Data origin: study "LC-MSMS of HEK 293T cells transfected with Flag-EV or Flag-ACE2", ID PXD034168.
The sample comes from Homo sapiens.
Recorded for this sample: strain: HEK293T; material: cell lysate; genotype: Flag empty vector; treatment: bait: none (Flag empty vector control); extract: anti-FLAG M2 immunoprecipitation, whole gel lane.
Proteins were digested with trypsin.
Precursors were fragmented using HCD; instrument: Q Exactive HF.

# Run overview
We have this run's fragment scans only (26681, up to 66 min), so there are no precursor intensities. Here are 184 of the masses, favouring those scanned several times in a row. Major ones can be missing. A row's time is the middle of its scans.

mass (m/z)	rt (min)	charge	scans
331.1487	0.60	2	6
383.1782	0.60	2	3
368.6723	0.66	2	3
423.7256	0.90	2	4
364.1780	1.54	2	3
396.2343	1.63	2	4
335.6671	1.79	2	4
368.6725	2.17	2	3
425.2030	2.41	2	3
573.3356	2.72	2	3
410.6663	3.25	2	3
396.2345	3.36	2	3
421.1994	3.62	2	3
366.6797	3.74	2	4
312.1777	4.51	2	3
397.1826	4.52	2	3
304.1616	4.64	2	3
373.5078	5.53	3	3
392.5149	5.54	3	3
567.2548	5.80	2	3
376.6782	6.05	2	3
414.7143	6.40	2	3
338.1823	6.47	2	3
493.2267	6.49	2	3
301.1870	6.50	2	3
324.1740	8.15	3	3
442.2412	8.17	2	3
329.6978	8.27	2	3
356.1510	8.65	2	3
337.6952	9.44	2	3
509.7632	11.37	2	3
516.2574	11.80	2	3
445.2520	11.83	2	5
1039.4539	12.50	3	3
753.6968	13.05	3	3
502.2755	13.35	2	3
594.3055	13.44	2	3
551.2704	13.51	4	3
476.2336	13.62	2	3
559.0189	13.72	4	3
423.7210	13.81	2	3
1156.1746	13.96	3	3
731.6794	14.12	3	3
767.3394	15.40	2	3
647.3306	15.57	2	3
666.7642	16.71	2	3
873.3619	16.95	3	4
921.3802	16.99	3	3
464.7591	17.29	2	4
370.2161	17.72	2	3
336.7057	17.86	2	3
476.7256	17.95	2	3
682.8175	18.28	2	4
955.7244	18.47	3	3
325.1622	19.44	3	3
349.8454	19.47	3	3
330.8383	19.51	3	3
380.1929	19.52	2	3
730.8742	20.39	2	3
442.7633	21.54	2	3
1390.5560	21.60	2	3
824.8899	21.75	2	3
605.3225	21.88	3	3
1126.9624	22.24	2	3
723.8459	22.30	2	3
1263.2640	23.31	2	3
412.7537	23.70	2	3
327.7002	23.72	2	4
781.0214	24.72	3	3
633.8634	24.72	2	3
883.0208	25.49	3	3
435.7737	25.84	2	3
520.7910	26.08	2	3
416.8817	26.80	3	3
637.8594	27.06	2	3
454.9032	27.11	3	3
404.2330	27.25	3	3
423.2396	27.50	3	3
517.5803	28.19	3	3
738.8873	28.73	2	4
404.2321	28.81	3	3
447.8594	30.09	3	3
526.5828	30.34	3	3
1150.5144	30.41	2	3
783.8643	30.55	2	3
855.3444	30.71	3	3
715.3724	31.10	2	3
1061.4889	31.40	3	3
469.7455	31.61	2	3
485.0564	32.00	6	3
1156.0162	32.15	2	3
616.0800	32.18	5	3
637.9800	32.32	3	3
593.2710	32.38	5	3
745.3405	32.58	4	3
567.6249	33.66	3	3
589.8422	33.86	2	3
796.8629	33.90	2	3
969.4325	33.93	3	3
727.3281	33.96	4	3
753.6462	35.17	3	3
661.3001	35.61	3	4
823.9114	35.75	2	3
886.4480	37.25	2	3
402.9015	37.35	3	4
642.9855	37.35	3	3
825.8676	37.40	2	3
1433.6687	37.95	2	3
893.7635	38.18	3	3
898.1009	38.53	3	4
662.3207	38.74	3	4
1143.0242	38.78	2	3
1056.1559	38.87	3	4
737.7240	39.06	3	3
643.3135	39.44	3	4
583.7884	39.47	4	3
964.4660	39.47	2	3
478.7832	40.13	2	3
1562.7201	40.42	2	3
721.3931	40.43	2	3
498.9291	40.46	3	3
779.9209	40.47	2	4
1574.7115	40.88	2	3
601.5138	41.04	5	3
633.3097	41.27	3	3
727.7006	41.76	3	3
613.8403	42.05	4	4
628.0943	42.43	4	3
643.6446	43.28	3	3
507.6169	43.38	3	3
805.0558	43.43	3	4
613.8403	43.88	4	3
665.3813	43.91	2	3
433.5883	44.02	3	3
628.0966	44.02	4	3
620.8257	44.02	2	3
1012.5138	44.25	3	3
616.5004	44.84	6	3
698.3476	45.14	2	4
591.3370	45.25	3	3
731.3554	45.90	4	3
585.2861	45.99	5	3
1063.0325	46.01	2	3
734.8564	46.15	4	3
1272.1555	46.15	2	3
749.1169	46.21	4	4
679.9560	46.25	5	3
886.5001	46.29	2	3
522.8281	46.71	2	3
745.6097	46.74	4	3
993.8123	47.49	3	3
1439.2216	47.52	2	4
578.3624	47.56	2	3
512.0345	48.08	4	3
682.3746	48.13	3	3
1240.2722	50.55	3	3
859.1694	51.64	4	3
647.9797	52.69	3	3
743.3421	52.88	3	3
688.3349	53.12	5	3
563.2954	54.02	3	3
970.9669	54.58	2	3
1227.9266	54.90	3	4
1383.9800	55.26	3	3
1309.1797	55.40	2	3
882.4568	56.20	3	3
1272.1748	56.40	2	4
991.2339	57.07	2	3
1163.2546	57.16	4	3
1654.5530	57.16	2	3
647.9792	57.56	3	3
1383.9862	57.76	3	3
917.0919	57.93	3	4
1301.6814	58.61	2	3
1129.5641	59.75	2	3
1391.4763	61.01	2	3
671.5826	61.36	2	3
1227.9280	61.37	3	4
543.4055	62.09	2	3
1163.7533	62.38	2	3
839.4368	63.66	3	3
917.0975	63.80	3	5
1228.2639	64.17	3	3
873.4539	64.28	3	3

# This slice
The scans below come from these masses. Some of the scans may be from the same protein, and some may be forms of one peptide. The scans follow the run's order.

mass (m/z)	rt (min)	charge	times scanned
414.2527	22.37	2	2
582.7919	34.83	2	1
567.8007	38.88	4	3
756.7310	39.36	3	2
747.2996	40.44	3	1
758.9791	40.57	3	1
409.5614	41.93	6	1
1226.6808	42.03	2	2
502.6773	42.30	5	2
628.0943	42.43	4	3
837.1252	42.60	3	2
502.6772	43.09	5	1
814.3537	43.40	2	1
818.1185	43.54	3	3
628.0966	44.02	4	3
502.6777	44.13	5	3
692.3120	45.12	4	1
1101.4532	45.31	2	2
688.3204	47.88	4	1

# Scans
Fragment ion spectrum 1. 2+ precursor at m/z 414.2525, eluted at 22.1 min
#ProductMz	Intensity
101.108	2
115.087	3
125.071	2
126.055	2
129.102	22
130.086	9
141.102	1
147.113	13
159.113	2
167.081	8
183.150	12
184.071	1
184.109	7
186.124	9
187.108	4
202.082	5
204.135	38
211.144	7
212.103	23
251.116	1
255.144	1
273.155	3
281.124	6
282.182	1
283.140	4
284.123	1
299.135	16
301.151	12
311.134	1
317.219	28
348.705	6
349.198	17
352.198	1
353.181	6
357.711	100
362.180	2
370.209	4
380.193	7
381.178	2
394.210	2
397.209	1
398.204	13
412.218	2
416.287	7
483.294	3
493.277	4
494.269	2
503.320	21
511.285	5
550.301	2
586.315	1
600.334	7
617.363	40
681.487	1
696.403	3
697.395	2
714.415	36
Best candidate: LPNSVLGK
Chance of being right: 99%
From: EH domain-containing protein 4 (EHD4, Q9H223) (or a close relative)
Annotated peaks:
m/z 101.108: imm(K)
m/z 129.102: y1-H2O+
m/z 130.086: y1-NH3+
m/z 147.113: y1+
m/z 183.150: a2+
m/z 184.071: internal-NS-H2O
m/z 184.109: internal-PN-CO
m/z 186.124: y2-H2O+
m/z 187.108: y2-NH3+
m/z 202.082: internal-NS
m/z 204.135: y2+
m/z 211.144: b2+
m/z 212.103: internal-PN
m/z 281.124: internal-PNS-H2O
m/z 283.140: internal-NSV-H2O
m/z 299.135: internal-PNS
m/z 301.151: internal-NSV
m/z 317.219: y3+
m/z 348.705: y7-H2O++
m/z 349.198: y7-NH3++
m/z 357.711: y7++
m/z 394.210: b4-H2O+
m/z 398.204: internal-PNSV
m/z 412.218: b4+
m/z 416.287: y4+
m/z 483.294: a5+
m/z 493.277: b5-H2O+
m/z 503.320: y5+
m/z 511.285: b5+
m/z 600.334: y6-NH3+
m/z 617.363: y6+
m/z 696.403: y7-H2O+
m/z 697.395: y7-NH3+
m/z 714.415: y7+

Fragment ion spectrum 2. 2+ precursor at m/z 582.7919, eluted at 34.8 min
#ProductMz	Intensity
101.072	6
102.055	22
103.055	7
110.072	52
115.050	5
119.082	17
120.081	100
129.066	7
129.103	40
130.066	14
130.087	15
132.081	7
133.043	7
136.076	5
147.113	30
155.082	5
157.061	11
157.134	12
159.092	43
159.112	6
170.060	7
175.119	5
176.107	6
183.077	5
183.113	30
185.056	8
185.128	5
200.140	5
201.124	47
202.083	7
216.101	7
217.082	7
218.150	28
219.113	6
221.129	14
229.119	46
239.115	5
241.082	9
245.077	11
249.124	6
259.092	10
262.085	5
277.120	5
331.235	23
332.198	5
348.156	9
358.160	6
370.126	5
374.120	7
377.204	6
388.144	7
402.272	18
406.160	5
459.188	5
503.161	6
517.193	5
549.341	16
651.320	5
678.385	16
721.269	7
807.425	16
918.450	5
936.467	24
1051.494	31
Best candidate: LDEEEFALAK
Chance of being right: 99%
From: EH domain-containing protein 4 (EHD4, Q9H223)
Annotated peaks:
m/z 102.055: imm(E)
m/z 120.081: imm(F)
m/z 129.103: y1-H2O+
m/z 130.087: y1-NH3+
m/z 147.113: y1+
m/z 157.134: internal-AL-CO
m/z 185.128: internal-AL
m/z 200.140: y2-H2O+
m/z 201.124: a2+
m/z 217.082: internal-DE-CO
m/z 218.150: y2+
m/z 219.113: internal-FA
m/z 229.119: b2+
m/z 241.082: internal-EE-H2O
m/z 245.077: internal-DE
m/z 249.124: internal-EF-CO
m/z 259.092: internal-EE
m/z 277.120: internal-EF
m/z 331.235: y3+
m/z 332.198: internal-FAL
m/z 348.156: internal-EFA
m/z 358.160: b3+
m/z 374.120: internal-DEE
m/z 402.272: y4+
m/z 406.160: internal-EEF
m/z 503.161: internal-DEEE
m/z 549.341: y5+
m/z 678.385: y6+
m/z 807.425: y7+
m/z 918.450: y8-H2O+
m/z 936.467: y8+
m/z 1051.494: y9+

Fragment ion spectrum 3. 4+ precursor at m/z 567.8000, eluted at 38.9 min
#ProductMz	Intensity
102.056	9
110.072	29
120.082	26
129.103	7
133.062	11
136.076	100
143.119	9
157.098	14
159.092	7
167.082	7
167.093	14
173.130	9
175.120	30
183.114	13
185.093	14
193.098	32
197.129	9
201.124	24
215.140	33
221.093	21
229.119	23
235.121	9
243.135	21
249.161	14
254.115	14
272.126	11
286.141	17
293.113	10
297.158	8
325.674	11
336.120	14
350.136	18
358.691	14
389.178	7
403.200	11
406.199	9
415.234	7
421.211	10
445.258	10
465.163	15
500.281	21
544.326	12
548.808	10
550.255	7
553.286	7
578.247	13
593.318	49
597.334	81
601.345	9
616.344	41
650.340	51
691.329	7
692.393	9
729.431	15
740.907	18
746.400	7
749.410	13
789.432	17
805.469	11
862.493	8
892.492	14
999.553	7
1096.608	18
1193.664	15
Best candidate: LDGYELPSSLPPHLVPPSH(+57.02)R
Chance of being right: 70%
From: EH domain-containing protein 4 (EHD4, Q9H223), if the peptide is right
Annotated peaks:
m/z 102.056: imm(E)
m/z 110.072: imm(H)
m/z 136.076: imm(Y)
m/z 157.098: internal-PS-CO
m/z 167.082: internal-PS-H2O
m/z 175.120: y1+
m/z 185.093: internal-PS
m/z 193.098: internal-GY-CO
m/z 197.129: internal-VP
m/z 201.124: a2+
m/z 215.140: internal-EL-CO
m/z 221.093: internal-GY
m/z 229.119: b2+
m/z 235.121: internal-PH
m/z 243.135: internal-EL
m/z 254.115: internal-PSS-H2O
m/z 272.126: internal-PSS
m/z 286.141: b3+
m/z 293.113: internal-YE
m/z 325.674: y5++
m/z 336.120: internal-DGY
m/z 350.136: internal-GYE
m/z 406.199: internal-YEL
m/z 445.258: internal-LPPH
m/z 465.163: internal-DGYE
m/z 500.281: y8++
m/z 544.326: internal-PPHLV
m/z 548.808: y9++
m/z 550.255: a5+
m/z 553.286: y4+
m/z 578.247: b5+
m/z 597.334: y10++
m/z 650.340: y5+
m/z 691.329: b6+
m/z 740.907: y13++
m/z 749.410: y6+
m/z 789.432: y14++
m/z 862.493: y7+
m/z 999.553: y8+
m/z 1096.608: y9+
m/z 1193.664: y10+

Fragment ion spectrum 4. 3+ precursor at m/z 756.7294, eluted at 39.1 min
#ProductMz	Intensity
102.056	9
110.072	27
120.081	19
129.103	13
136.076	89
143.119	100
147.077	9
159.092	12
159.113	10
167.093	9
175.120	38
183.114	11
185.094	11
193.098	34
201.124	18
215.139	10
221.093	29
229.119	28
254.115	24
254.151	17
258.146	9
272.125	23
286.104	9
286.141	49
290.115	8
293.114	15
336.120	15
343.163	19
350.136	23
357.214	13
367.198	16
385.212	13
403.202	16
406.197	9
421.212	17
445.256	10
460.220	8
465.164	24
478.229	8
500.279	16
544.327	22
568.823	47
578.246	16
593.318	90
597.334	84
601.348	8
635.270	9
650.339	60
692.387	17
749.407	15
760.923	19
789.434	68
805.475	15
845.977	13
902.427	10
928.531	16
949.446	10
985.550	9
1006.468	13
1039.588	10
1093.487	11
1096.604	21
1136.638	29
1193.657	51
Best candidate: LDGYELPSSLPPH(+57.02)LVPPSHR
Chance of being right: 70%
From: EH domain-containing protein 4 (EHD4, Q9H223), if the peptide is right
Annotated peaks:
m/z 102.056: imm(E)
m/z 110.072: imm(H)
m/z 136.076: imm(Y)
m/z 175.120: y1+
m/z 185.094: internal-PS
m/z 193.098: internal-GY-CO
m/z 201.124: a2+
m/z 221.093: internal-GY
m/z 229.119: b2+
m/z 254.115: internal-PSS-H2O
m/z 258.146: a3+
m/z 272.125: internal-PSS
m/z 286.141: b3+
m/z 293.114: internal-YE
m/z 336.120: internal-DGY
m/z 350.136: internal-GYE
m/z 385.212: internal-LPSS
m/z 406.197: internal-YEL
m/z 465.164: internal-DGYE
m/z 500.279: y8++
m/z 578.246: b5+
m/z 593.318: y5+
m/z 597.334: y10++
m/z 601.348: internal-PPH(+57.02)LV
m/z 692.387: y6+
m/z 789.434: y14++
m/z 805.475: y7+
m/z 845.977: y15++
m/z 1096.604: y9+
m/z 1193.657: y10+

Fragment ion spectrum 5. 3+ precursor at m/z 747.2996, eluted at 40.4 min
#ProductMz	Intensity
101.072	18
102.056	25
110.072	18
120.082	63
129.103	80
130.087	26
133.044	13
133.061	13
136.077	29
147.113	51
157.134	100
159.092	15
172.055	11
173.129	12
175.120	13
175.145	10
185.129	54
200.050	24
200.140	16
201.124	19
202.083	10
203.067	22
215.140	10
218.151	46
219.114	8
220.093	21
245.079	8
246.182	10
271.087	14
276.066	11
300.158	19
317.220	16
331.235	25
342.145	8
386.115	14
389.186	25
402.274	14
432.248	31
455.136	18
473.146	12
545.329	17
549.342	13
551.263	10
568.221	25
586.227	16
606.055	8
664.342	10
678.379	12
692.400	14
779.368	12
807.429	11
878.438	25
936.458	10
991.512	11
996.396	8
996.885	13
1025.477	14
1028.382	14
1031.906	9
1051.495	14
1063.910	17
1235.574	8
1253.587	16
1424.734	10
Compared with scan 2, this peptide measures about 1075.31 Da heavier. Recurring here: that scan's y2+, y3+, y4+, y5+, y6+, y7+, y8+ and y9+.
Best candidate: LADC(+57.02)DC(+57.02)DGM(+15.99)LDEEEFALAK, carrying a sodium ion in place of a proton (+21.982 Da) at an undetermined site
Chance of being right: 90%
From: EH domain-containing protein 4 (EHD4, Q9H223)
Annotated peaks:
m/z 102.056: imm(E)
m/z 120.082: imm(F)
m/z 129.103: y1-H2O+
m/z 130.087: y1-NH3+
m/z 133.044: imm(C(cam))
m/z 147.113: y1+
m/z 157.134: a2+
m/z 185.129: b2+
m/z 200.140: y2-H2O+
m/z 201.124: y2-NH3+
m/z 218.151: y2+
m/z 219.114: internal-FA
m/z 245.079: internal-DE
m/z 276.066: internal-DC(+57.02)
m/z 300.158: b3+
m/z 331.235: y3+
m/z 402.274: y4+
m/z 549.342: y5+
m/z 678.379: y6+
m/z 807.429: y7+
m/z 936.458: y8+
m/z 1028.382: y17++
m/z 1031.906: y18-CH4SO++
m/z 1051.495: y9+
m/z 1063.910: y18++

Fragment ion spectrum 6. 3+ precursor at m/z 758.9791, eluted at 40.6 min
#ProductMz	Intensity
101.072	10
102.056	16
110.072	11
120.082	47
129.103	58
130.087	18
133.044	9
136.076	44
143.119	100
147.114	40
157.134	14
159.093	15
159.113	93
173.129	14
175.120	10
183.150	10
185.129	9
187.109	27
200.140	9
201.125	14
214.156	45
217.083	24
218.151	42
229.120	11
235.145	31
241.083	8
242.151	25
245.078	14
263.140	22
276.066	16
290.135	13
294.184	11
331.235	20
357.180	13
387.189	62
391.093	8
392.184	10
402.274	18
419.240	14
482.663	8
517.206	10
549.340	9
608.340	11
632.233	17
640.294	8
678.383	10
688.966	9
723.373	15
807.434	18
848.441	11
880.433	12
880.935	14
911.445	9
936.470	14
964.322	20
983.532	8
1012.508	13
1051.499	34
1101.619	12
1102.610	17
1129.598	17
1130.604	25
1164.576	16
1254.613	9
Relative to scan 5, the neutral mass is about 35.04 Da heavier. Shared peaks include scan 5's y2+, y3+, y4+, y5+, y6+, y7+, y8+ and y9+.
Best candidate: (+57.02)-LADC(+57.02)DC(+57.02)DGM(+15.99)LDEEEFALAK
Chance of being right: 70%
From: EH domain-containing protein 4 (EHD4, Q9H223), if the peptide is right
Annotated peaks:
m/z 102.056: imm(E)
m/z 120.082: imm(F)
m/z 129.103: y1-H2O+
m/z 130.087: y1-NH3+
m/z 133.044: imm(C(cam))
m/z 143.119: a1+
m/z 147.114: y1+
m/z 157.134: internal-AL-CO
m/z 185.129: internal-AL
m/z 200.140: y2-H2O+
m/z 201.125: y2-NH3+
m/z 214.156: a2+
m/z 217.083: internal-DE-CO
m/z 218.151: y2+
m/z 229.120: internal-LD
m/z 242.151: b2+
m/z 245.078: internal-DE
m/z 276.066: internal-DC(+57.02)
m/z 331.235: y3+
m/z 357.180: b3+
m/z 391.093: internal-DC(+57.02)D
m/z 402.274: y4+
m/z 517.206: b4+
m/z 549.340: y5+
m/z 632.233: b5+
m/z 678.383: y6+
m/z 807.434: y7+
m/z 936.470: y8+
m/z 964.322: b8+
m/z 1051.499: y9+
m/z 1164.576: y10+

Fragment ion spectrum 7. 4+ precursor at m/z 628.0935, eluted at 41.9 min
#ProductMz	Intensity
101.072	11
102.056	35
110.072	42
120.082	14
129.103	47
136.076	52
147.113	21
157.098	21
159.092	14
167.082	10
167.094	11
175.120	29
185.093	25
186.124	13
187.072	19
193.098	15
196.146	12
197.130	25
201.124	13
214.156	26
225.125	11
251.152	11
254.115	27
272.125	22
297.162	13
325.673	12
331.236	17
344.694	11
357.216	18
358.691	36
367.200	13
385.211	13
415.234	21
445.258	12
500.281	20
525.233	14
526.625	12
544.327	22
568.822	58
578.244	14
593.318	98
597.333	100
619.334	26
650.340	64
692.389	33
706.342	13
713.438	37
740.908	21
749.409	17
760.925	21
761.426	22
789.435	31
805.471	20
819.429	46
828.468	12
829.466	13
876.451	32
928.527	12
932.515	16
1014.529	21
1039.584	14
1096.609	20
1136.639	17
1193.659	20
Best candidate: IKLDGYELPSSLPPH(+57.02)LVPPSHR
Chance of being right: 35%
From: EH domain-containing protein 4 (EHD4, Q9H223), if the peptide is right
Annotated peaks:
m/z 102.056: imm(E)
m/z 110.072: imm(H)
m/z 136.076: imm(Y)
m/z 157.098: internal-PS-CO
m/z 167.082: internal-PS-H2O
m/z 175.120: y1+
m/z 185.093: internal-PS
m/z 197.130: internal-VP
m/z 201.124: internal-SL
m/z 254.115: internal-PSS-H2O
m/z 272.125: internal-PSS
m/z 297.162: y5++
m/z 357.216: internal-KLD
m/z 385.211: internal-LPSS
m/z 500.281: y8++
m/z 526.625: y14+++
m/z 593.318: y5+
m/z 597.333: y10++
m/z 692.389: y6+
m/z 740.908: y13++
m/z 789.435: y14++
m/z 805.471: y7+
m/z 819.429: b7+
m/z 932.515: b8+
m/z 1096.609: y9+
m/z 1193.659: y10+

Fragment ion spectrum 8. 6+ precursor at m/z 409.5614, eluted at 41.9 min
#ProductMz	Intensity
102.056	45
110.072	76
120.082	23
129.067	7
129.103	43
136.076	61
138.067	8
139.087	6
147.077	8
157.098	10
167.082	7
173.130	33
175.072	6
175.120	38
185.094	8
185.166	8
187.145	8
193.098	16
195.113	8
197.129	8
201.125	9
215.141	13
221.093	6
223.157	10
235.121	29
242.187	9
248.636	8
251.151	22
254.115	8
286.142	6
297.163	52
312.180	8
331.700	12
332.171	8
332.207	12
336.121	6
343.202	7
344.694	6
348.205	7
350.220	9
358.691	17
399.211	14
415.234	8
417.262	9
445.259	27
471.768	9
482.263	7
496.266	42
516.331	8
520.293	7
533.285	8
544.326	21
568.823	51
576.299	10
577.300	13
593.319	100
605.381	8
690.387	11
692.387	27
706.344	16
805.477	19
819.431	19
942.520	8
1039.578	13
Best candidate: IKLDGYELPSSLPPHLVPPSHR
Chance of being right: 98%
From: EH domain-containing protein 4 (EHD4, Q9H223)
Annotated peaks:
m/z 102.056: imm(E)
m/z 110.072: imm(H)
m/z 136.076: imm(Y)
m/z 147.077: internal-SS-CO
m/z 157.098: internal-PS-CO
m/z 167.082: internal-PS-H2O
m/z 173.130: internal-SL-CO
m/z 175.072: internal-SS
m/z 175.120: y1+
m/z 185.094: internal-PS
m/z 193.098: internal-GY-CO
m/z 195.113: internal-PP
m/z 197.129: internal-VP
m/z 201.125: internal-SL
m/z 221.093: internal-GY
m/z 223.157: internal-HL-CO
m/z 235.121: internal-PH
m/z 242.187: b2+
m/z 248.636: y4++
m/z 251.151: internal-HL
m/z 286.142: internal-LDG
m/z 297.163: y5++
m/z 312.180: y2+
m/z 332.171: internal-PPH
m/z 336.121: internal-DGY
m/z 348.205: internal-PHL
m/z 350.220: internal-HLV
m/z 399.211: y3+
m/z 445.259: internal-LPPH
m/z 471.768: y8++
m/z 482.263: internal-PSSLP
m/z 496.266: y4+
m/z 520.293: y9++
m/z 544.326: internal-PPHLV
m/z 568.823: y10++
m/z 576.299: y5-NH3+
m/z 593.319: y5+
m/z 690.387: b6+
m/z 692.387: y6+
m/z 805.477: y7+
m/z 819.431: b7+
m/z 942.520: y8+
m/z 1039.578: y9+

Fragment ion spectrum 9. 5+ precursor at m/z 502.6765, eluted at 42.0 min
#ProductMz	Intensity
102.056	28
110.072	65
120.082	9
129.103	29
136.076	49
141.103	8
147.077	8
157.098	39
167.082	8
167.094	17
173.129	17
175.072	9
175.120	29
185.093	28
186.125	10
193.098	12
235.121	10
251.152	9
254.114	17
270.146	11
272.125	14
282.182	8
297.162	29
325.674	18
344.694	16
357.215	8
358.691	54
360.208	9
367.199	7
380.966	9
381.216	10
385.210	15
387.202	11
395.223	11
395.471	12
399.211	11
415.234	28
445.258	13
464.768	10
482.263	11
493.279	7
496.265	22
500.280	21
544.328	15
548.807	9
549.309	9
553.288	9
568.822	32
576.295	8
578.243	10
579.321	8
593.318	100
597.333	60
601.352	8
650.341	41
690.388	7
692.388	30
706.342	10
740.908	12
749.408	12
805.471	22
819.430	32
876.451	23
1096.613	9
Relative to scan 8, this peptide measures about 57.02 Da heavier. Shared peaks include scan 8's b7+, y1+, y3+, y4+, y5+, y5++, y6+ and y7+. Shifted by that mass, divided by the ion's charge: scan 8's y8++ to 500.280, y9+ to 1096.613, y9++ to 548.807, y10++ to 597.333.
Best candidate: IKLDGYELPSSLPPH(+57.02)LVPPSHR
Chance of being right: 75%
From: EH domain-containing protein 4 (EHD4, Q9H223), if the peptide is right
Annotated peaks:
m/z 102.056: imm(E)
m/z 110.072: imm(H)
m/z 136.076: imm(Y)
m/z 147.077: internal-SS-CO
m/z 157.098: internal-PS-CO
m/z 167.082: internal-PS-H2O
m/z 175.072: internal-SS
m/z 175.120: y1+
m/z 185.093: internal-PS
m/z 254.114: internal-PSS-H2O
m/z 272.125: internal-PSS
m/z 297.162: y5++
m/z 357.215: internal-KLD
m/z 381.216: internal-VPPS
m/z 385.210: internal-LPSS
m/z 399.211: y3+
m/z 482.263: internal-PSSLP
m/z 496.265: y4+
m/z 500.280: y8++
m/z 548.807: y9++
m/z 549.309: y9++ iso1
m/z 576.295: y5-NH3+
m/z 593.318: y5+
m/z 597.333: y10++
m/z 601.352: internal-PPH(+57.02)LV
m/z 690.388: b6+
m/z 692.388: y6+
m/z 740.908: y13++
m/z 805.471: y7+
m/z 819.430: b7+
m/z 1096.613: y9+

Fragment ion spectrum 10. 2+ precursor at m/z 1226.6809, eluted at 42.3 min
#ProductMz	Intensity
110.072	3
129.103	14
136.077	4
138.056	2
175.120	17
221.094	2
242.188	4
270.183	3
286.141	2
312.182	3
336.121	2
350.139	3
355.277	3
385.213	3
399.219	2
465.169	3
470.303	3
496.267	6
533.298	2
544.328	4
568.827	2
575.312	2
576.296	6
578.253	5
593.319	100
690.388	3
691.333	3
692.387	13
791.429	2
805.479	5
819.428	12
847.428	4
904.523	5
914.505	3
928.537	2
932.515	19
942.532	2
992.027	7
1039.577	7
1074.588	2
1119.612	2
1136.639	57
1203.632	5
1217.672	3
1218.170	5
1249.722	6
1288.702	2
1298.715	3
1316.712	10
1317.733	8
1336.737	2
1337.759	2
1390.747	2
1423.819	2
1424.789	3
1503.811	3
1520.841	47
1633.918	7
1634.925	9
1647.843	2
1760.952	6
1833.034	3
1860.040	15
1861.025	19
Same neutral mass as scan 8, in a different charge state and at about the same time. The peaks in common include scan 8's y2+, y3+, y4+, y5+, y6+, y7+, y8+ and y9+.
Best candidate: IKLDGYELPSSLPPHLVPPSHR
Chance of being right: 90%
From: EH domain-containing protein 4 (EHD4, Q9H223)
Annotated peaks:
m/z 110.072: imm(H)
m/z 136.077: imm(Y)
m/z 175.120: y1+
m/z 221.094: internal-GY
m/z 242.188: b2+
m/z 286.141: internal-LDG
m/z 312.182: y2+
m/z 336.121: internal-DGY
m/z 350.139: internal-GYE
m/z 355.277: b3+
m/z 385.213: internal-LPSS
m/z 399.219: y3+
m/z 470.303: b4+
m/z 496.267: y4+
m/z 544.328: internal-PPHLV
m/z 575.312: y5-H2O+
m/z 576.296: y5-NH3+
m/z 593.319: y5+
m/z 690.388: b6+
m/z 692.387: y6+
m/z 791.429: a7+
m/z 805.479: y7+
m/z 819.428: b7+
m/z 904.523: a8+
m/z 914.505: b8-H2O+
m/z 932.515: b8+
m/z 942.532: y8+
m/z 992.027: y18++
m/z 1039.577: y9+
m/z 1119.612: y10-NH3+
m/z 1136.639: y10+
m/z 1203.632: b11+
m/z 1217.672: parent-H2O++
m/z 1218.170: parent-NH3++
m/z 1249.722: y11+
m/z 1298.715: b12-H2O+
m/z 1316.712: b12+
m/z 1336.737: y12+
m/z 1503.811: y14-NH3+
m/z 1520.841: y14+
m/z 1633.918: y15+
m/z 1634.925: y15+ iso1
m/z 1760.952: b16+
m/z 1860.040: b17+

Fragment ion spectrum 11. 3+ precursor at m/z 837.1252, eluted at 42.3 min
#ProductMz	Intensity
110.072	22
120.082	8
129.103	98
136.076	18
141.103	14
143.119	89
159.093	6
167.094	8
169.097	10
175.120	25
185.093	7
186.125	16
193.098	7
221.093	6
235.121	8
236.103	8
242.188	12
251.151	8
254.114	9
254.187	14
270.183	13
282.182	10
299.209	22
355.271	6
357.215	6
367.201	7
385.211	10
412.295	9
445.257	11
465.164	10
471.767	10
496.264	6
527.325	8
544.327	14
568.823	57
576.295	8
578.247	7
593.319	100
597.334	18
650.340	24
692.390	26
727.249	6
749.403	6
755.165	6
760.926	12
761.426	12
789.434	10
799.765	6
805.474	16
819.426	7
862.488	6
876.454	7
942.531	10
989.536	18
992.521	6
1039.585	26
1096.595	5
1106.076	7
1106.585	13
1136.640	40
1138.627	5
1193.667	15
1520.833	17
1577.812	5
Best candidate: (+57.02)-IKLDGYELPSSLPPHLVPPSHR
Chance of being right: 45%
Close rivals: IK(+57.02)LDGYELPSSLPPHLVPPSHR - 30%
The peaks do not settle the modification site.
From: EH domain-containing protein 4 (EHD4, Q9H223), if the peptide is right
Annotated peaks, assuming the first:
m/z 110.072: imm(H)
m/z 136.076: imm(Y)
m/z 141.103: b2-H2O++
m/z 143.119: a1+
m/z 175.120: y1+
m/z 185.093: internal-PS
m/z 193.098: internal-GY-CO
m/z 221.093: internal-GY
m/z 235.121: internal-PH
m/z 242.188: internal-KL
m/z 251.151: internal-HL
m/z 282.182: b2-NH3+
m/z 299.209: b2+
m/z 357.215: internal-KLD
m/z 385.211: internal-LPSS
m/z 412.295: b3+
m/z 445.257: internal-LPPH
m/z 465.164: internal-DGYE
m/z 471.767: y8++
m/z 496.264: y4+
m/z 527.325: b4+
m/z 544.327: internal-PPHLV
m/z 568.823: y10++
m/z 576.295: y5-NH3+
m/z 593.319: y5+
m/z 692.390: y6+
m/z 760.926: y14++
m/z 761.426: y14++ iso1
m/z 805.474: y7+
m/z 876.454: b7+
m/z 942.531: y8+
m/z 989.536: b8+
m/z 1039.585: y9+
m/z 1106.076: y20++
m/z 1106.585: y20++ iso1
m/z 1136.640: y10+
m/z 1520.833: y14+

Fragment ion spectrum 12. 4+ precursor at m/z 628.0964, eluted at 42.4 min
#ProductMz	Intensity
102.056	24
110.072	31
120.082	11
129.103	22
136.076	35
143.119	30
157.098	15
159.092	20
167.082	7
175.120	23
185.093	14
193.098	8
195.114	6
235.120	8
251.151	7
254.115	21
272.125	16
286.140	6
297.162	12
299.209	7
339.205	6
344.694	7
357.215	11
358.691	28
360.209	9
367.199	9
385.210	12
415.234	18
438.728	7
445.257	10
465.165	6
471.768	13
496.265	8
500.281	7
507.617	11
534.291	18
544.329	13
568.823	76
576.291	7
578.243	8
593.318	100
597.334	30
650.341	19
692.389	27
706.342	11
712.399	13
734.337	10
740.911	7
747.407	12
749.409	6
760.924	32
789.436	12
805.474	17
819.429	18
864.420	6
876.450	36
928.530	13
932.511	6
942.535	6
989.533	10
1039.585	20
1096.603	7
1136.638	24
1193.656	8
Best candidate: IK(+57.02)LDGYELPSSLPPHLVPPSHR
Chance of being right: 40%
Close rivals: (+57.02)-IKLDGYELPSSLPPHLVPPSHR - 25%
The peaks do not settle the modification site.
From: EH domain-containing protein 4 (EHD4, Q9H223), if the peptide is right
Annotated peaks, assuming the first:
m/z 102.056: imm(E)
m/z 110.072: imm(H)
m/z 136.076: imm(Y)
m/z 157.098: internal-PS-CO
m/z 167.082: internal-PS-H2O
m/z 175.120: y1+
m/z 185.093: internal-PS
m/z 195.114: internal-PP
m/z 235.120: internal-PH
m/z 251.151: internal-HL
m/z 254.115: internal-PSS-H2O
m/z 272.125: internal-PSS
m/z 286.140: internal-LDG
m/z 297.162: y5++
m/z 299.209: b2+
m/z 385.210: internal-LPSS
m/z 438.728: b7++
m/z 445.257: internal-LPPH
m/z 465.165: internal-DGYE
m/z 471.768: y8++
m/z 496.265: y4+
m/z 507.617: y14+++
m/z 544.329: internal-PPHLV
m/z 568.823: y10++
m/z 576.291: y5-NH3+
m/z 593.318: y5+
m/z 692.389: y6+
m/z 712.399: y13++
m/z 747.407: b6+
m/z 760.924: y14++
m/z 805.474: y7+
m/z 876.450: b7+
m/z 942.535: y8+
m/z 989.533: b8+
m/z 1039.585: y9+
m/z 1136.638: y10+

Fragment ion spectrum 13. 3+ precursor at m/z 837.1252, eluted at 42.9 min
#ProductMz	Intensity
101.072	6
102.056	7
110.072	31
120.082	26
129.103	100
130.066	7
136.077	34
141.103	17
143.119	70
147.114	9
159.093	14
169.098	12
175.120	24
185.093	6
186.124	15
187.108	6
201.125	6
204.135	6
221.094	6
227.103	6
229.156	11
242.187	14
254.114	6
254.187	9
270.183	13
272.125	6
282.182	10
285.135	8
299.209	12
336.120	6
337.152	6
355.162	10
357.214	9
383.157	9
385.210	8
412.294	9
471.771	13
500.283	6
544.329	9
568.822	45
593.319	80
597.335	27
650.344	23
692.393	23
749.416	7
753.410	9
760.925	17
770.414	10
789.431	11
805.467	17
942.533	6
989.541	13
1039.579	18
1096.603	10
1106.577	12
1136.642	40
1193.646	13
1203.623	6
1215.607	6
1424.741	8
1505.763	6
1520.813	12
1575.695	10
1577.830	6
Best candidate: (+57.02)-IKLDGYELPSSLPPHLVPPSHR
Chance of being right: 20%
Close rivals: IK(+57.02)LDGYELPSSLPPHLVPPSHR - 15%
The peaks do not settle the modification site.
From: EH domain-containing protein 4 (EHD4, Q9H223), if the peptide is right
Annotated peaks, assuming the first:
m/z 102.056: imm(E)
m/z 110.072: imm(H)
m/z 136.077: imm(Y)
m/z 141.103: b2-H2O++
m/z 143.119: a1+
m/z 175.120: y1+
m/z 185.093: internal-PS
m/z 201.125: internal-SL
m/z 221.094: internal-GY
m/z 242.187: internal-KL
m/z 254.114: internal-PSS-H2O
m/z 272.125: internal-PSS
m/z 282.182: b2-NH3+
m/z 299.209: b2+
m/z 336.120: internal-DGY
m/z 357.214: internal-KLD
m/z 385.210: internal-LPSS
m/z 412.294: b3+
m/z 471.771: y8++
m/z 544.329: internal-PPHLV
m/z 568.822: y10++
m/z 593.319: y5+
m/z 692.393: y6+
m/z 760.925: y14++
m/z 805.467: y7+
m/z 942.533: y8+
m/z 989.541: b8+
m/z 1039.579: y9+
m/z 1136.642: y10+

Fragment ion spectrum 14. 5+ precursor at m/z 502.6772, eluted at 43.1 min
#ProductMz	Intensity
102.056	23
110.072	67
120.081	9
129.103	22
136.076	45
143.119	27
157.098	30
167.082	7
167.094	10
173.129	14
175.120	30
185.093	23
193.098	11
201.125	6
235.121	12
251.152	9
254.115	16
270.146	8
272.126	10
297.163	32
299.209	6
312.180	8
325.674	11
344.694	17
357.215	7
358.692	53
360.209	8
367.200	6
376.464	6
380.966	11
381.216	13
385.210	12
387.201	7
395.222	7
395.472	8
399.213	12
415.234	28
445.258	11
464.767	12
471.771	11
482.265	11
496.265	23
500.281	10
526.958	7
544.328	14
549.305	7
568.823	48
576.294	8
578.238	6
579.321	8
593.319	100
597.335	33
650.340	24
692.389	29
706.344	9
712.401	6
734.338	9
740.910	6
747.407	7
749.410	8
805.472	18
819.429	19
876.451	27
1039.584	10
Compared with scan 10, this peptide measures about 57.00 Da heavier. Shared peaks include that scan's y1+, y2+, y3+, y4+, y5+, y6+, y7+ and y9+. Moved by the same mass: that scan's b6+ to 747.407, b7+ to 876.451.
Best candidate: (+57.02)-IKLDGYELPSSLPPHLVPPSHR
Chance of being right: 55%
Close rivals: IK(+57.02)LDGYELPSSLPPHLVPPSHR - 15%
The peaks do not settle the modification site.
From: EH domain-containing protein 4 (EHD4, Q9H223), if the peptide is right
Annotated peaks, assuming the first:
m/z 102.056: imm(E)
m/z 110.072: imm(H)
m/z 136.076: imm(Y)
m/z 143.119: a1+
m/z 157.098: internal-PS-CO
m/z 167.082: internal-PS-H2O
m/z 173.129: internal-SL-CO
m/z 175.120: y1+
m/z 185.093: internal-PS
m/z 201.125: internal-SL
m/z 235.121: internal-PH
m/z 251.152: internal-HL
m/z 254.115: internal-PSS-H2O
m/z 272.126: internal-PSS
m/z 297.163: y5++
m/z 299.209: b2+
m/z 312.180: y2+
m/z 357.215: internal-KLD
m/z 381.216: internal-VPPS
m/z 385.210: internal-LPSS
m/z 399.213: y3+
m/z 445.258: internal-LPPH
m/z 471.771: y8++
m/z 482.265: internal-PSSLP
m/z 496.265: y4+
m/z 544.328: internal-PPHLV
m/z 568.823: y10++
m/z 576.294: y5-NH3+
m/z 579.321: internal-PSSLPP
m/z 593.319: y5+
m/z 692.389: y6+
m/z 712.401: y13++
m/z 747.407: b6+
m/z 805.472: y7+
m/z 876.451: b7+
m/z 1039.584: y9+

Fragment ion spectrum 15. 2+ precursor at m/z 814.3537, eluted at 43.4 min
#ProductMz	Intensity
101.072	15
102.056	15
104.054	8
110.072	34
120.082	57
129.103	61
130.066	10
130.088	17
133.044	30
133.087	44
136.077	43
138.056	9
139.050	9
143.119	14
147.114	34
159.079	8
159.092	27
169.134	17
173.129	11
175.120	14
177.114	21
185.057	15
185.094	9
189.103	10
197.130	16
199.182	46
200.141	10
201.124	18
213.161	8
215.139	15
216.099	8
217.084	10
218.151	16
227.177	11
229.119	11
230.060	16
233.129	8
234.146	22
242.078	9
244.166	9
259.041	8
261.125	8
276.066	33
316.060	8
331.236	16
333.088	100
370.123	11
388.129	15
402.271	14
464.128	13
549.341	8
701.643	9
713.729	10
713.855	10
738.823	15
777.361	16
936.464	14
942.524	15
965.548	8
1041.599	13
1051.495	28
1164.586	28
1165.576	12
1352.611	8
Against scan 2, this peptide measures about 463.12 Da heavier. The peaks in common include that scan's y1+, y2+, y3+, y4+, y5+, y8+ and y9+.
Best candidate: C(+57.02)DGMLDEEEFALAK
Chance of being right: 99%
From: EH domain-containing protein 4 (EHD4, Q9H223)
Annotated peaks:
m/z 102.056: imm(E)
m/z 104.054: imm(M)
m/z 120.082: imm(F)
m/z 129.103: y1-H2O+
m/z 130.088: y1-NH3+
m/z 133.044: a1+
m/z 147.114: y1+
m/z 200.141: y2-H2O+
m/z 201.124: y2-NH3+
m/z 218.151: y2+
m/z 276.066: b2+
m/z 331.236: y3+
m/z 333.088: b3+
m/z 402.271: y4+
m/z 464.128: b4+
m/z 549.341: y5+
m/z 936.464: y8+
m/z 1051.495: y9+
m/z 1164.586: y10+

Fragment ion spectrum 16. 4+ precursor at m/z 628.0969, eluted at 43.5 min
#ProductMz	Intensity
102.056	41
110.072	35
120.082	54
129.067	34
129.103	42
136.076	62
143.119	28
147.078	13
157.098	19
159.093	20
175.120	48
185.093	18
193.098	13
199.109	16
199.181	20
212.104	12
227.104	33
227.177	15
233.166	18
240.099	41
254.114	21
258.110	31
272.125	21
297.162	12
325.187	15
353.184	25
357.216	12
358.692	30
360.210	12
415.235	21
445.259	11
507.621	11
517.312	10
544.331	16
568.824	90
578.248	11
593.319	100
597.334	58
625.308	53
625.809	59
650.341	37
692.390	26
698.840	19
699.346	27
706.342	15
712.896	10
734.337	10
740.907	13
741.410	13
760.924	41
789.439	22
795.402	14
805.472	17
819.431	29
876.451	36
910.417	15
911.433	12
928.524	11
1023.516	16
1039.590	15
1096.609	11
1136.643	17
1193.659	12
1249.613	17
Best candidate: IKLDGYELPSSLPPH(+57.02)LVPPSHR
Chance of being right: 15%
Close rivals: IK(+57.02)LDGYELPSSLPPHLVPPSHR - 5%; (+57.02)-IKLDGYELPSSLPPHLVPPSHR - 5%; IKLDGYE(+57.02)LPSSLPPHLVPPSHR - 5%
The peaks do not settle the modification site.
From: EH domain-containing protein 4 (EHD4, Q9H223), if the peptide is right
Annotated peaks, assuming the first:
m/z 102.056: imm(E)
m/z 110.072: imm(H)
m/z 136.076: imm(Y)
m/z 175.120: y1+
m/z 254.114: internal-PSS-H2O
m/z 272.125: internal-PSS
m/z 297.162: y5++
m/z 357.216: internal-KLD
m/z 593.319: y5+
m/z 597.334: y10++
m/z 650.341: b12-NH3++
m/z 692.390: y6+
m/z 740.907: y13++
m/z 741.410: y13++ iso1
m/z 789.439: y14++
m/z 805.472: y7+
m/z 819.431: b7+
m/z 1096.609: y9+
m/z 1193.659: y10+

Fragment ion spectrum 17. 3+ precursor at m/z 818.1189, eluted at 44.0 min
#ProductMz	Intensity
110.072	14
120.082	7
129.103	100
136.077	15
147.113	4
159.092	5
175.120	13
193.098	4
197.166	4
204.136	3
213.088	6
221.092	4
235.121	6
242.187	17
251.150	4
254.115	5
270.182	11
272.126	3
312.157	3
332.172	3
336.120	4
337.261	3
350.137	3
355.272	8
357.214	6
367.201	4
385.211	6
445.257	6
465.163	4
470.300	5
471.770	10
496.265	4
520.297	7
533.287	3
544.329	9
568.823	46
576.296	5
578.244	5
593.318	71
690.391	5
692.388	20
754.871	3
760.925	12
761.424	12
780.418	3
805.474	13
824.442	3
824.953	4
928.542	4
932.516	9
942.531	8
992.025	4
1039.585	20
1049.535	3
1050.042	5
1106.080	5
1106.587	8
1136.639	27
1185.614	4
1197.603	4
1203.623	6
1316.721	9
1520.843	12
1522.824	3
The same neutral mass as scan 8, in a different charge state, but 2 min later. Shared peaks include scan 8's y5+, y6+, y7+, y8+, y8++, y9+, y9++ and y10++.
Best candidate: IKLDGYELPSSLPPHLVPPSHR
Chance of being right: 99%
From: EH domain-containing protein 4 (EHD4, Q9H223)
Annotated peaks:
m/z 110.072: imm(H)
m/z 136.077: imm(Y)
m/z 175.120: y1+
m/z 193.098: internal-GY-CO
m/z 221.092: internal-GY
m/z 235.121: internal-PH
m/z 242.187: b2+
m/z 251.150: internal-HL
m/z 254.115: internal-PSS-H2O
m/z 272.126: internal-PSS
m/z 332.172: internal-PPH
m/z 336.120: internal-DGY
m/z 337.261: b3-H2O+
m/z 350.137: internal-GYE
m/z 355.272: b3+
m/z 357.214: internal-KLD
m/z 385.211: internal-LPSS
m/z 445.257: internal-LPPH
m/z 465.163: internal-DGYE
m/z 470.300: b4+
m/z 471.770: y8++
m/z 496.265: y4+
m/z 520.297: y9++
m/z 544.329: internal-PPHLV
m/z 568.823: y10++
m/z 576.296: y5-NH3+
m/z 593.318: y5+
m/z 690.391: b6+
m/z 692.388: y6+
m/z 760.925: y14++
m/z 761.424: y14++ iso1
m/z 805.474: y7+
m/z 824.442: b15++
m/z 932.516: b8+
m/z 942.531: y8+
m/z 992.025: y18++
m/z 1039.585: y9+
m/z 1106.080: y20++
m/z 1106.587: y20++ iso1
m/z 1136.639: y10+
m/z 1185.614: b11-H2O+
m/z 1203.623: b11+
m/z 1316.721: b12+
m/z 1520.843: y14+

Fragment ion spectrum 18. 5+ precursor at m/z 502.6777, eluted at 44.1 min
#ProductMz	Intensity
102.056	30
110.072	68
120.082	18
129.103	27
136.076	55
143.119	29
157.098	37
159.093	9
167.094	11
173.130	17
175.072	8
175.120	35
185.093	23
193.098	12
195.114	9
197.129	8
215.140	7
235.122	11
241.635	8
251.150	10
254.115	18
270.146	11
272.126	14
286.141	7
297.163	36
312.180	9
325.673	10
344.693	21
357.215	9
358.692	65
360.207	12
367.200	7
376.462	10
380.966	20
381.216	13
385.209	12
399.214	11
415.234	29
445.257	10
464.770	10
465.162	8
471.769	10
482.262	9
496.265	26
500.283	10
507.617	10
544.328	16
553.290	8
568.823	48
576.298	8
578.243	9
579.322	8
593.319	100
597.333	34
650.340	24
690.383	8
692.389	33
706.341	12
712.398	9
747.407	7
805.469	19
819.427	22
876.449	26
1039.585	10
Relative to scan 10, this peptide measures about 57.00 Da heavier. Shared peaks include that scan's y1+, y2+, y3+, y4+, y5+, y6+, y7+ and y9+. Moved by the same mass: that scan's b6+ to 747.407, b7+ to 876.449.
Best candidate: (+57.02)-IKLDGYELPSSLPPHLVPPSHR
Chance of being right: 60%
Close rivals: IK(+57.02)LDGYELPSSLPPHLVPPSHR - 5%
The peaks do not settle the modification site.
From: EH domain-containing protein 4 (EHD4, Q9H223), if the peptide is right
Annotated peaks, assuming the first:
m/z 102.056: imm(E)
m/z 110.072: imm(H)
m/z 136.076: imm(Y)
m/z 143.119: a1+
m/z 157.098: internal-PS-CO
m/z 175.072: internal-SS
m/z 175.120: y1+
m/z 185.093: internal-PS
m/z 195.114: internal-PP
m/z 197.129: internal-VP
m/z 235.122: internal-PH
m/z 251.150: internal-HL
m/z 254.115: internal-PSS-H2O
m/z 272.126: internal-PSS
m/z 286.141: internal-LDG
m/z 297.163: y5++
m/z 312.180: y2+
m/z 357.215: internal-KLD
m/z 381.216: internal-VPPS
m/z 385.209: internal-LPSS
m/z 399.214: y3+
m/z 445.257: internal-LPPH
m/z 465.162: internal-DGYE
m/z 471.769: y8++
m/z 482.262: internal-PSSLP
m/z 496.265: y4+
m/z 507.617: y14+++
m/z 544.328: internal-PPHLV
m/z 568.823: y10++
m/z 576.298: y5-NH3+
m/z 593.319: y5+
m/z 692.389: y6+
m/z 712.398: y13++
m/z 747.407: b6+
m/z 805.469: y7+
m/z 876.449: b7+
m/z 1039.585: y9+

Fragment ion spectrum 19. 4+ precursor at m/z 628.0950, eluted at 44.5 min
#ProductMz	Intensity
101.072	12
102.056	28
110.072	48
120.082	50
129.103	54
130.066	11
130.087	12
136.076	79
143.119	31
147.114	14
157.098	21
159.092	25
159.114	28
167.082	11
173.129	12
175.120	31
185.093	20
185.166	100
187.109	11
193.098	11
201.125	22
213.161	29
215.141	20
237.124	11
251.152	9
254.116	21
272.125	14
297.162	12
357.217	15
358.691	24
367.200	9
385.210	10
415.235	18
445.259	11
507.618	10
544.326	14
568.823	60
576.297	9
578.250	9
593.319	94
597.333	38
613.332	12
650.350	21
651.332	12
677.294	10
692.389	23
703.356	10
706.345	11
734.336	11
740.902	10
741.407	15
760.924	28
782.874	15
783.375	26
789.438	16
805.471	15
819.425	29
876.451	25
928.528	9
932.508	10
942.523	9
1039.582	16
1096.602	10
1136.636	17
Best candidate: no reliable match

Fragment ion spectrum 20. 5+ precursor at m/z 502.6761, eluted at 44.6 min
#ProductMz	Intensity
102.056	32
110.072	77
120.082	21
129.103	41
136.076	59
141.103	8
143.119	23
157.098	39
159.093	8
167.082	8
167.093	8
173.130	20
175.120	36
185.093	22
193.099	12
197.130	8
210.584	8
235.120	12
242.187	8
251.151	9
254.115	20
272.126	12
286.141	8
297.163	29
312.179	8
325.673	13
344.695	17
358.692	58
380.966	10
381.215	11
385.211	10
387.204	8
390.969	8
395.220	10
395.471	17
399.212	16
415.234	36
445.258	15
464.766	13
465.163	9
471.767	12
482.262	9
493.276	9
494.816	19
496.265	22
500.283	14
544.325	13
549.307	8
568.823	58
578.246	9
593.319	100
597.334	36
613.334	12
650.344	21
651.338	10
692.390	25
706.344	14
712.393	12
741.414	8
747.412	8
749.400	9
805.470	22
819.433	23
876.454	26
Best candidate: no reliable match

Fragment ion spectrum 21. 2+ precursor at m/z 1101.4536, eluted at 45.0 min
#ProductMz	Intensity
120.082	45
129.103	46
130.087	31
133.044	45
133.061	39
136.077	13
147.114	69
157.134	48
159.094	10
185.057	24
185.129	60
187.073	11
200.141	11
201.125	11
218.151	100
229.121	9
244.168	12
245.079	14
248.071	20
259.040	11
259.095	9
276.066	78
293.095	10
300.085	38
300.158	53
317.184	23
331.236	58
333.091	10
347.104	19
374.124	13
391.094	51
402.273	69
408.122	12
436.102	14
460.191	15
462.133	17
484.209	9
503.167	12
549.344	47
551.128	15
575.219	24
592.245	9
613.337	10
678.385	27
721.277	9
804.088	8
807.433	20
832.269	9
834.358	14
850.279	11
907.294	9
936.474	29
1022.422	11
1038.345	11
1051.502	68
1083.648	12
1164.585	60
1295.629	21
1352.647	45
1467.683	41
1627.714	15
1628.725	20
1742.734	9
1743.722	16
Relative to scan 15, this peptide measures about 574.20 Da heavier. The peaks in common include scan 15's y1+, y2+, y3+, y4+, y5+, y8+, y9+ and y10+. Shifted by that mass: scan 15's b2+ to 850.279 (b7+ here), b3+ to 907.294 (b8+ here), b4+ to 1038.345 (b9+ here).
Best candidate: LADC(+57.02)DC(+57.02)DGMLDEEEFALAK
Chance of being right: 99%
From: EH domain-containing protein 4 (EHD4, Q9H223)
Annotated peaks:
m/z 120.082: imm(F)
m/z 129.103: y1-H2O+
m/z 130.087: y1-NH3+
m/z 133.044: imm(C(cam))
m/z 147.114: y1+
m/z 157.134: a2+
m/z 185.129: b2+
m/z 187.073: internal-AD
m/z 200.141: y2-H2O+
m/z 201.125: y2-NH3+
m/z 218.151: y2+
m/z 229.121: internal-LD
m/z 245.079: internal-DE
m/z 248.071: internal-DC(+57.02)-CO
m/z 259.095: internal-EE
m/z 276.066: internal-DC(+57.02)
m/z 300.158: b3+
m/z 331.236: y3+
m/z 333.091: internal-C(+57.02)DG
m/z 347.104: internal-ADC(+57.02)
m/z 374.124: internal-DEE
m/z 391.094: internal-DC(+57.02)D
m/z 402.273: y4+
m/z 436.102: internal-C(+57.02)DC(+57.02)
m/z 460.191: b4+
m/z 462.133: internal-ADC(+57.02)D
m/z 503.167: internal-DEEE
m/z 549.344: y5+
m/z 551.128: internal-DC(+57.02)DC(+57.02)
m/z 575.219: b5+
m/z 678.385: y6+
m/z 807.433: y7+
m/z 832.269: b7-H2O+
m/z 850.279: b7+
m/z 907.294: b8+
m/z 936.474: y8+
m/z 1038.345: b9+
m/z 1051.502: y9+
m/z 1164.585: y10+
m/z 1295.629: y11+
m/z 1352.647: y12+
m/z 1467.683: y13+
m/z 1627.714: y14+
m/z 1628.725: y14+ iso1
m/z 1742.734: y15+

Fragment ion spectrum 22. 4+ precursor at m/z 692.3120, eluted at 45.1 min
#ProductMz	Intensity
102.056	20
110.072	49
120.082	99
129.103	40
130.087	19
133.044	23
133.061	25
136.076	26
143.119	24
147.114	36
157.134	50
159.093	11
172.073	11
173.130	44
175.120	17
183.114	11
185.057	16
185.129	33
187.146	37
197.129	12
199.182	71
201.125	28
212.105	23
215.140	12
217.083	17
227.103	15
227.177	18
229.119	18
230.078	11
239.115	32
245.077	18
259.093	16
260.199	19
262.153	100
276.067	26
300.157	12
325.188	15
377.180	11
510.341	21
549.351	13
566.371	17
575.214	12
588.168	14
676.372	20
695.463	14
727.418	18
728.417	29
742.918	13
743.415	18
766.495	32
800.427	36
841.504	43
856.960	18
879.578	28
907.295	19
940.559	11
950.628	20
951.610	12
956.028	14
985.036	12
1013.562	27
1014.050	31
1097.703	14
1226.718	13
Relative to scan 5, this peptide measures about 526.34 Da heavier. The peaks in common include scan 5's b2+, b3+ and y1+.
Best candidate: LADC(+57.02)DC(+57.02)DGM(+15.99)LDEEEFALAK(+57.02)HLIK
Chance of being right: 85%
From: EH domain-containing protein 4 (EHD4, Q9H223)
Annotated peaks:
m/z 102.056: imm(E)
m/z 110.072: imm(H)
m/z 120.082: imm(F)
m/z 129.103: y1-H2O+
m/z 130.087: y1-NH3+
m/z 133.044: imm(C(cam))
m/z 147.114: y1+
m/z 157.134: a2+
m/z 185.129: b2+
m/z 187.146: y3++
m/z 260.199: y2+
m/z 300.157: b3+
m/z 510.341: y4+
m/z 549.351: y9++
m/z 575.214: b5+
m/z 695.463: y5+
m/z 742.918: y12++
m/z 743.415: y12++ iso1
m/z 766.495: y6+
m/z 800.427: y13++
m/z 856.960: y14++
m/z 879.578: y7+
m/z 907.295: b8+
m/z 950.628: y8+
m/z 1097.703: y9+
m/z 1226.718: y10+

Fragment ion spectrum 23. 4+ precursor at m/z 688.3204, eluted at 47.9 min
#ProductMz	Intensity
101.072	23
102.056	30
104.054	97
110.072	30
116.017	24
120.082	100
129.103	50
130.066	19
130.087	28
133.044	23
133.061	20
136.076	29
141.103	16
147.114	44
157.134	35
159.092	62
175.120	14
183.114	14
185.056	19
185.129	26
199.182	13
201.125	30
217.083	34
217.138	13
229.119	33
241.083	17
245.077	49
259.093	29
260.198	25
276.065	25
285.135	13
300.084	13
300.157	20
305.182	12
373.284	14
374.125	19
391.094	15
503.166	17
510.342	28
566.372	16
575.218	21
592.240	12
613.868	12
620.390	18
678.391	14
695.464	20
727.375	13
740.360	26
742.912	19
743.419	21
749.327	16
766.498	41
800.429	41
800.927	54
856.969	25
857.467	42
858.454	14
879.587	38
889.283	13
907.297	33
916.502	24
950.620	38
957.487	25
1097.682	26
Against scan 22, this peptide measures about 15.97 Da lighter. Shared peaks include that scan's y5+, y6+, y7+, y8+, y9+, y12++, y13++ and y14++.
Best candidate: LADC(+57.02)DC(+57.02)DGMLDEEEFALAK(+57.02)HLIK
Chance of being right: 70%
From: EH domain-containing protein 4 (EHD4, Q9H223), if the peptide is right
Annotated peaks:
m/z 102.056: imm(E)
m/z 104.054: imm(M)
m/z 110.072: imm(H)
m/z 120.082: imm(F)
m/z 129.103: y1-H2O+
m/z 130.087: y1-NH3+
m/z 133.044: imm(C(cam))
m/z 147.114: y1+
m/z 157.134: a2+
m/z 185.129: b2+
m/z 201.125: internal-LD-CO
m/z 217.083: internal-DE-CO
m/z 229.119: internal-LD
m/z 241.083: internal-EE-H2O
m/z 245.077: internal-DE
m/z 259.093: internal-EE
m/z 260.198: y2+
m/z 276.065: internal-DC(+57.02)
m/z 300.157: b3+
m/z 373.284: y3+
m/z 391.094: internal-DC(+57.02)D
m/z 503.166: internal-DEEE
m/z 510.342: y4+
m/z 575.218: b5+
m/z 613.868: y10++
m/z 678.391: y11++
m/z 695.464: y5+
m/z 742.912: y12++
m/z 743.419: y12++ iso1
m/z 766.498: y6+
m/z 800.429: y13++
m/z 800.927: y13++ iso1
m/z 856.969: y14++
m/z 857.467: y14++ iso1
m/z 879.587: y7+
m/z 889.283: b8-H2O+
m/z 907.297: b8+
m/z 950.620: y8+
m/z 1097.682: y9+

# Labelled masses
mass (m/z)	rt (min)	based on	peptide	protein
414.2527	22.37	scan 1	LPNSVLGK	EHD4 (or a close relative)
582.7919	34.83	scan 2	LDEEEFALAK	EHD4
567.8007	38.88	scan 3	LDGYELPSSLPPHLVPPSH(+57.02)R (uncertain)	EHD4, if the peptide is right
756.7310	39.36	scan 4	LDGYELPSSLPPH(+57.02)LVPPSHR (uncertain)	EHD4, if the peptide is right
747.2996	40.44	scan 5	LADC(+57.02)DC(+57.02)DGM(+15.99)LDEEEFALAK and a sodium ion in place of a proton (+21.982 Da), position not fixed by the fragments	EHD4
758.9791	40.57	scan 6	(+57.02)-LADC(+57.02)DC(+57.02)DGM(+15.99)LDEEEFALAK (uncertain)	EHD4, if the peptide is right
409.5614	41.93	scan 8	IKLDGYELPSSLPPHLVPPSHR	EHD4
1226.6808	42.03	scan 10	IKLDGYELPSSLPPHLVPPSHR	EHD4
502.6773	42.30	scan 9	IKLDGYELPSSLPPH(+57.02)LVPPSHR (uncertain)	EHD4, if the peptide is right
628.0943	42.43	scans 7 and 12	IK(+57.02)LDGYELPSSLPPHLVPPSHR (only a guess)	EHD4, if the peptide is right
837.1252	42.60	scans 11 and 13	(+57.02)-IKLDGYELPSSLPPHLVPPSHR (only a guess)	EHD4, if the peptide is right
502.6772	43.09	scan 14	(+57.02)-IKLDGYELPSSLPPHLVPPSHR (uncertain)	EHD4, if the peptide is right
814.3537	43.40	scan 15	C(+57.02)DGMLDEEEFALAK	EHD4
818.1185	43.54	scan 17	IKLDGYELPSSLPPHLVPPSHR	EHD4
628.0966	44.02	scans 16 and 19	IKLDGYELPSSLPPH(+57.02)LVPPSHR (only a guess)	EHD4, if the peptide is right
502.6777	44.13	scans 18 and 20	(+57.02)-IKLDGYELPSSLPPHLVPPSHR (uncertain)	EHD4, if the peptide is right
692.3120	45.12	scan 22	LADC(+57.02)DC(+57.02)DGM(+15.99)LDEEEFALAK(+57.02)HLIK	EHD4
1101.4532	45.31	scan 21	LADC(+57.02)DC(+57.02)DGMLDEEEFALAK	EHD4
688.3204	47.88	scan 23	LADC(+57.02)DC(+57.02)DGMLDEEEFALAK(+57.02)HLIK (uncertain)	EHD4, if the peptide is right

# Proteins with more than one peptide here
- Scans 1, 2, 5, 8, 10, 15, 17, 21 and 22: 6 peptides of EH domain-containing protein 4 (EHD4, Q9H223). These scans cover residues 479-486 and 490-534 of its 541 residues. 1 of the peptides could also come from a close relative. Scans 3, 4, 6, 7, 9, 11, 12, 13, 14, 16, 18 and 23 may belong here too.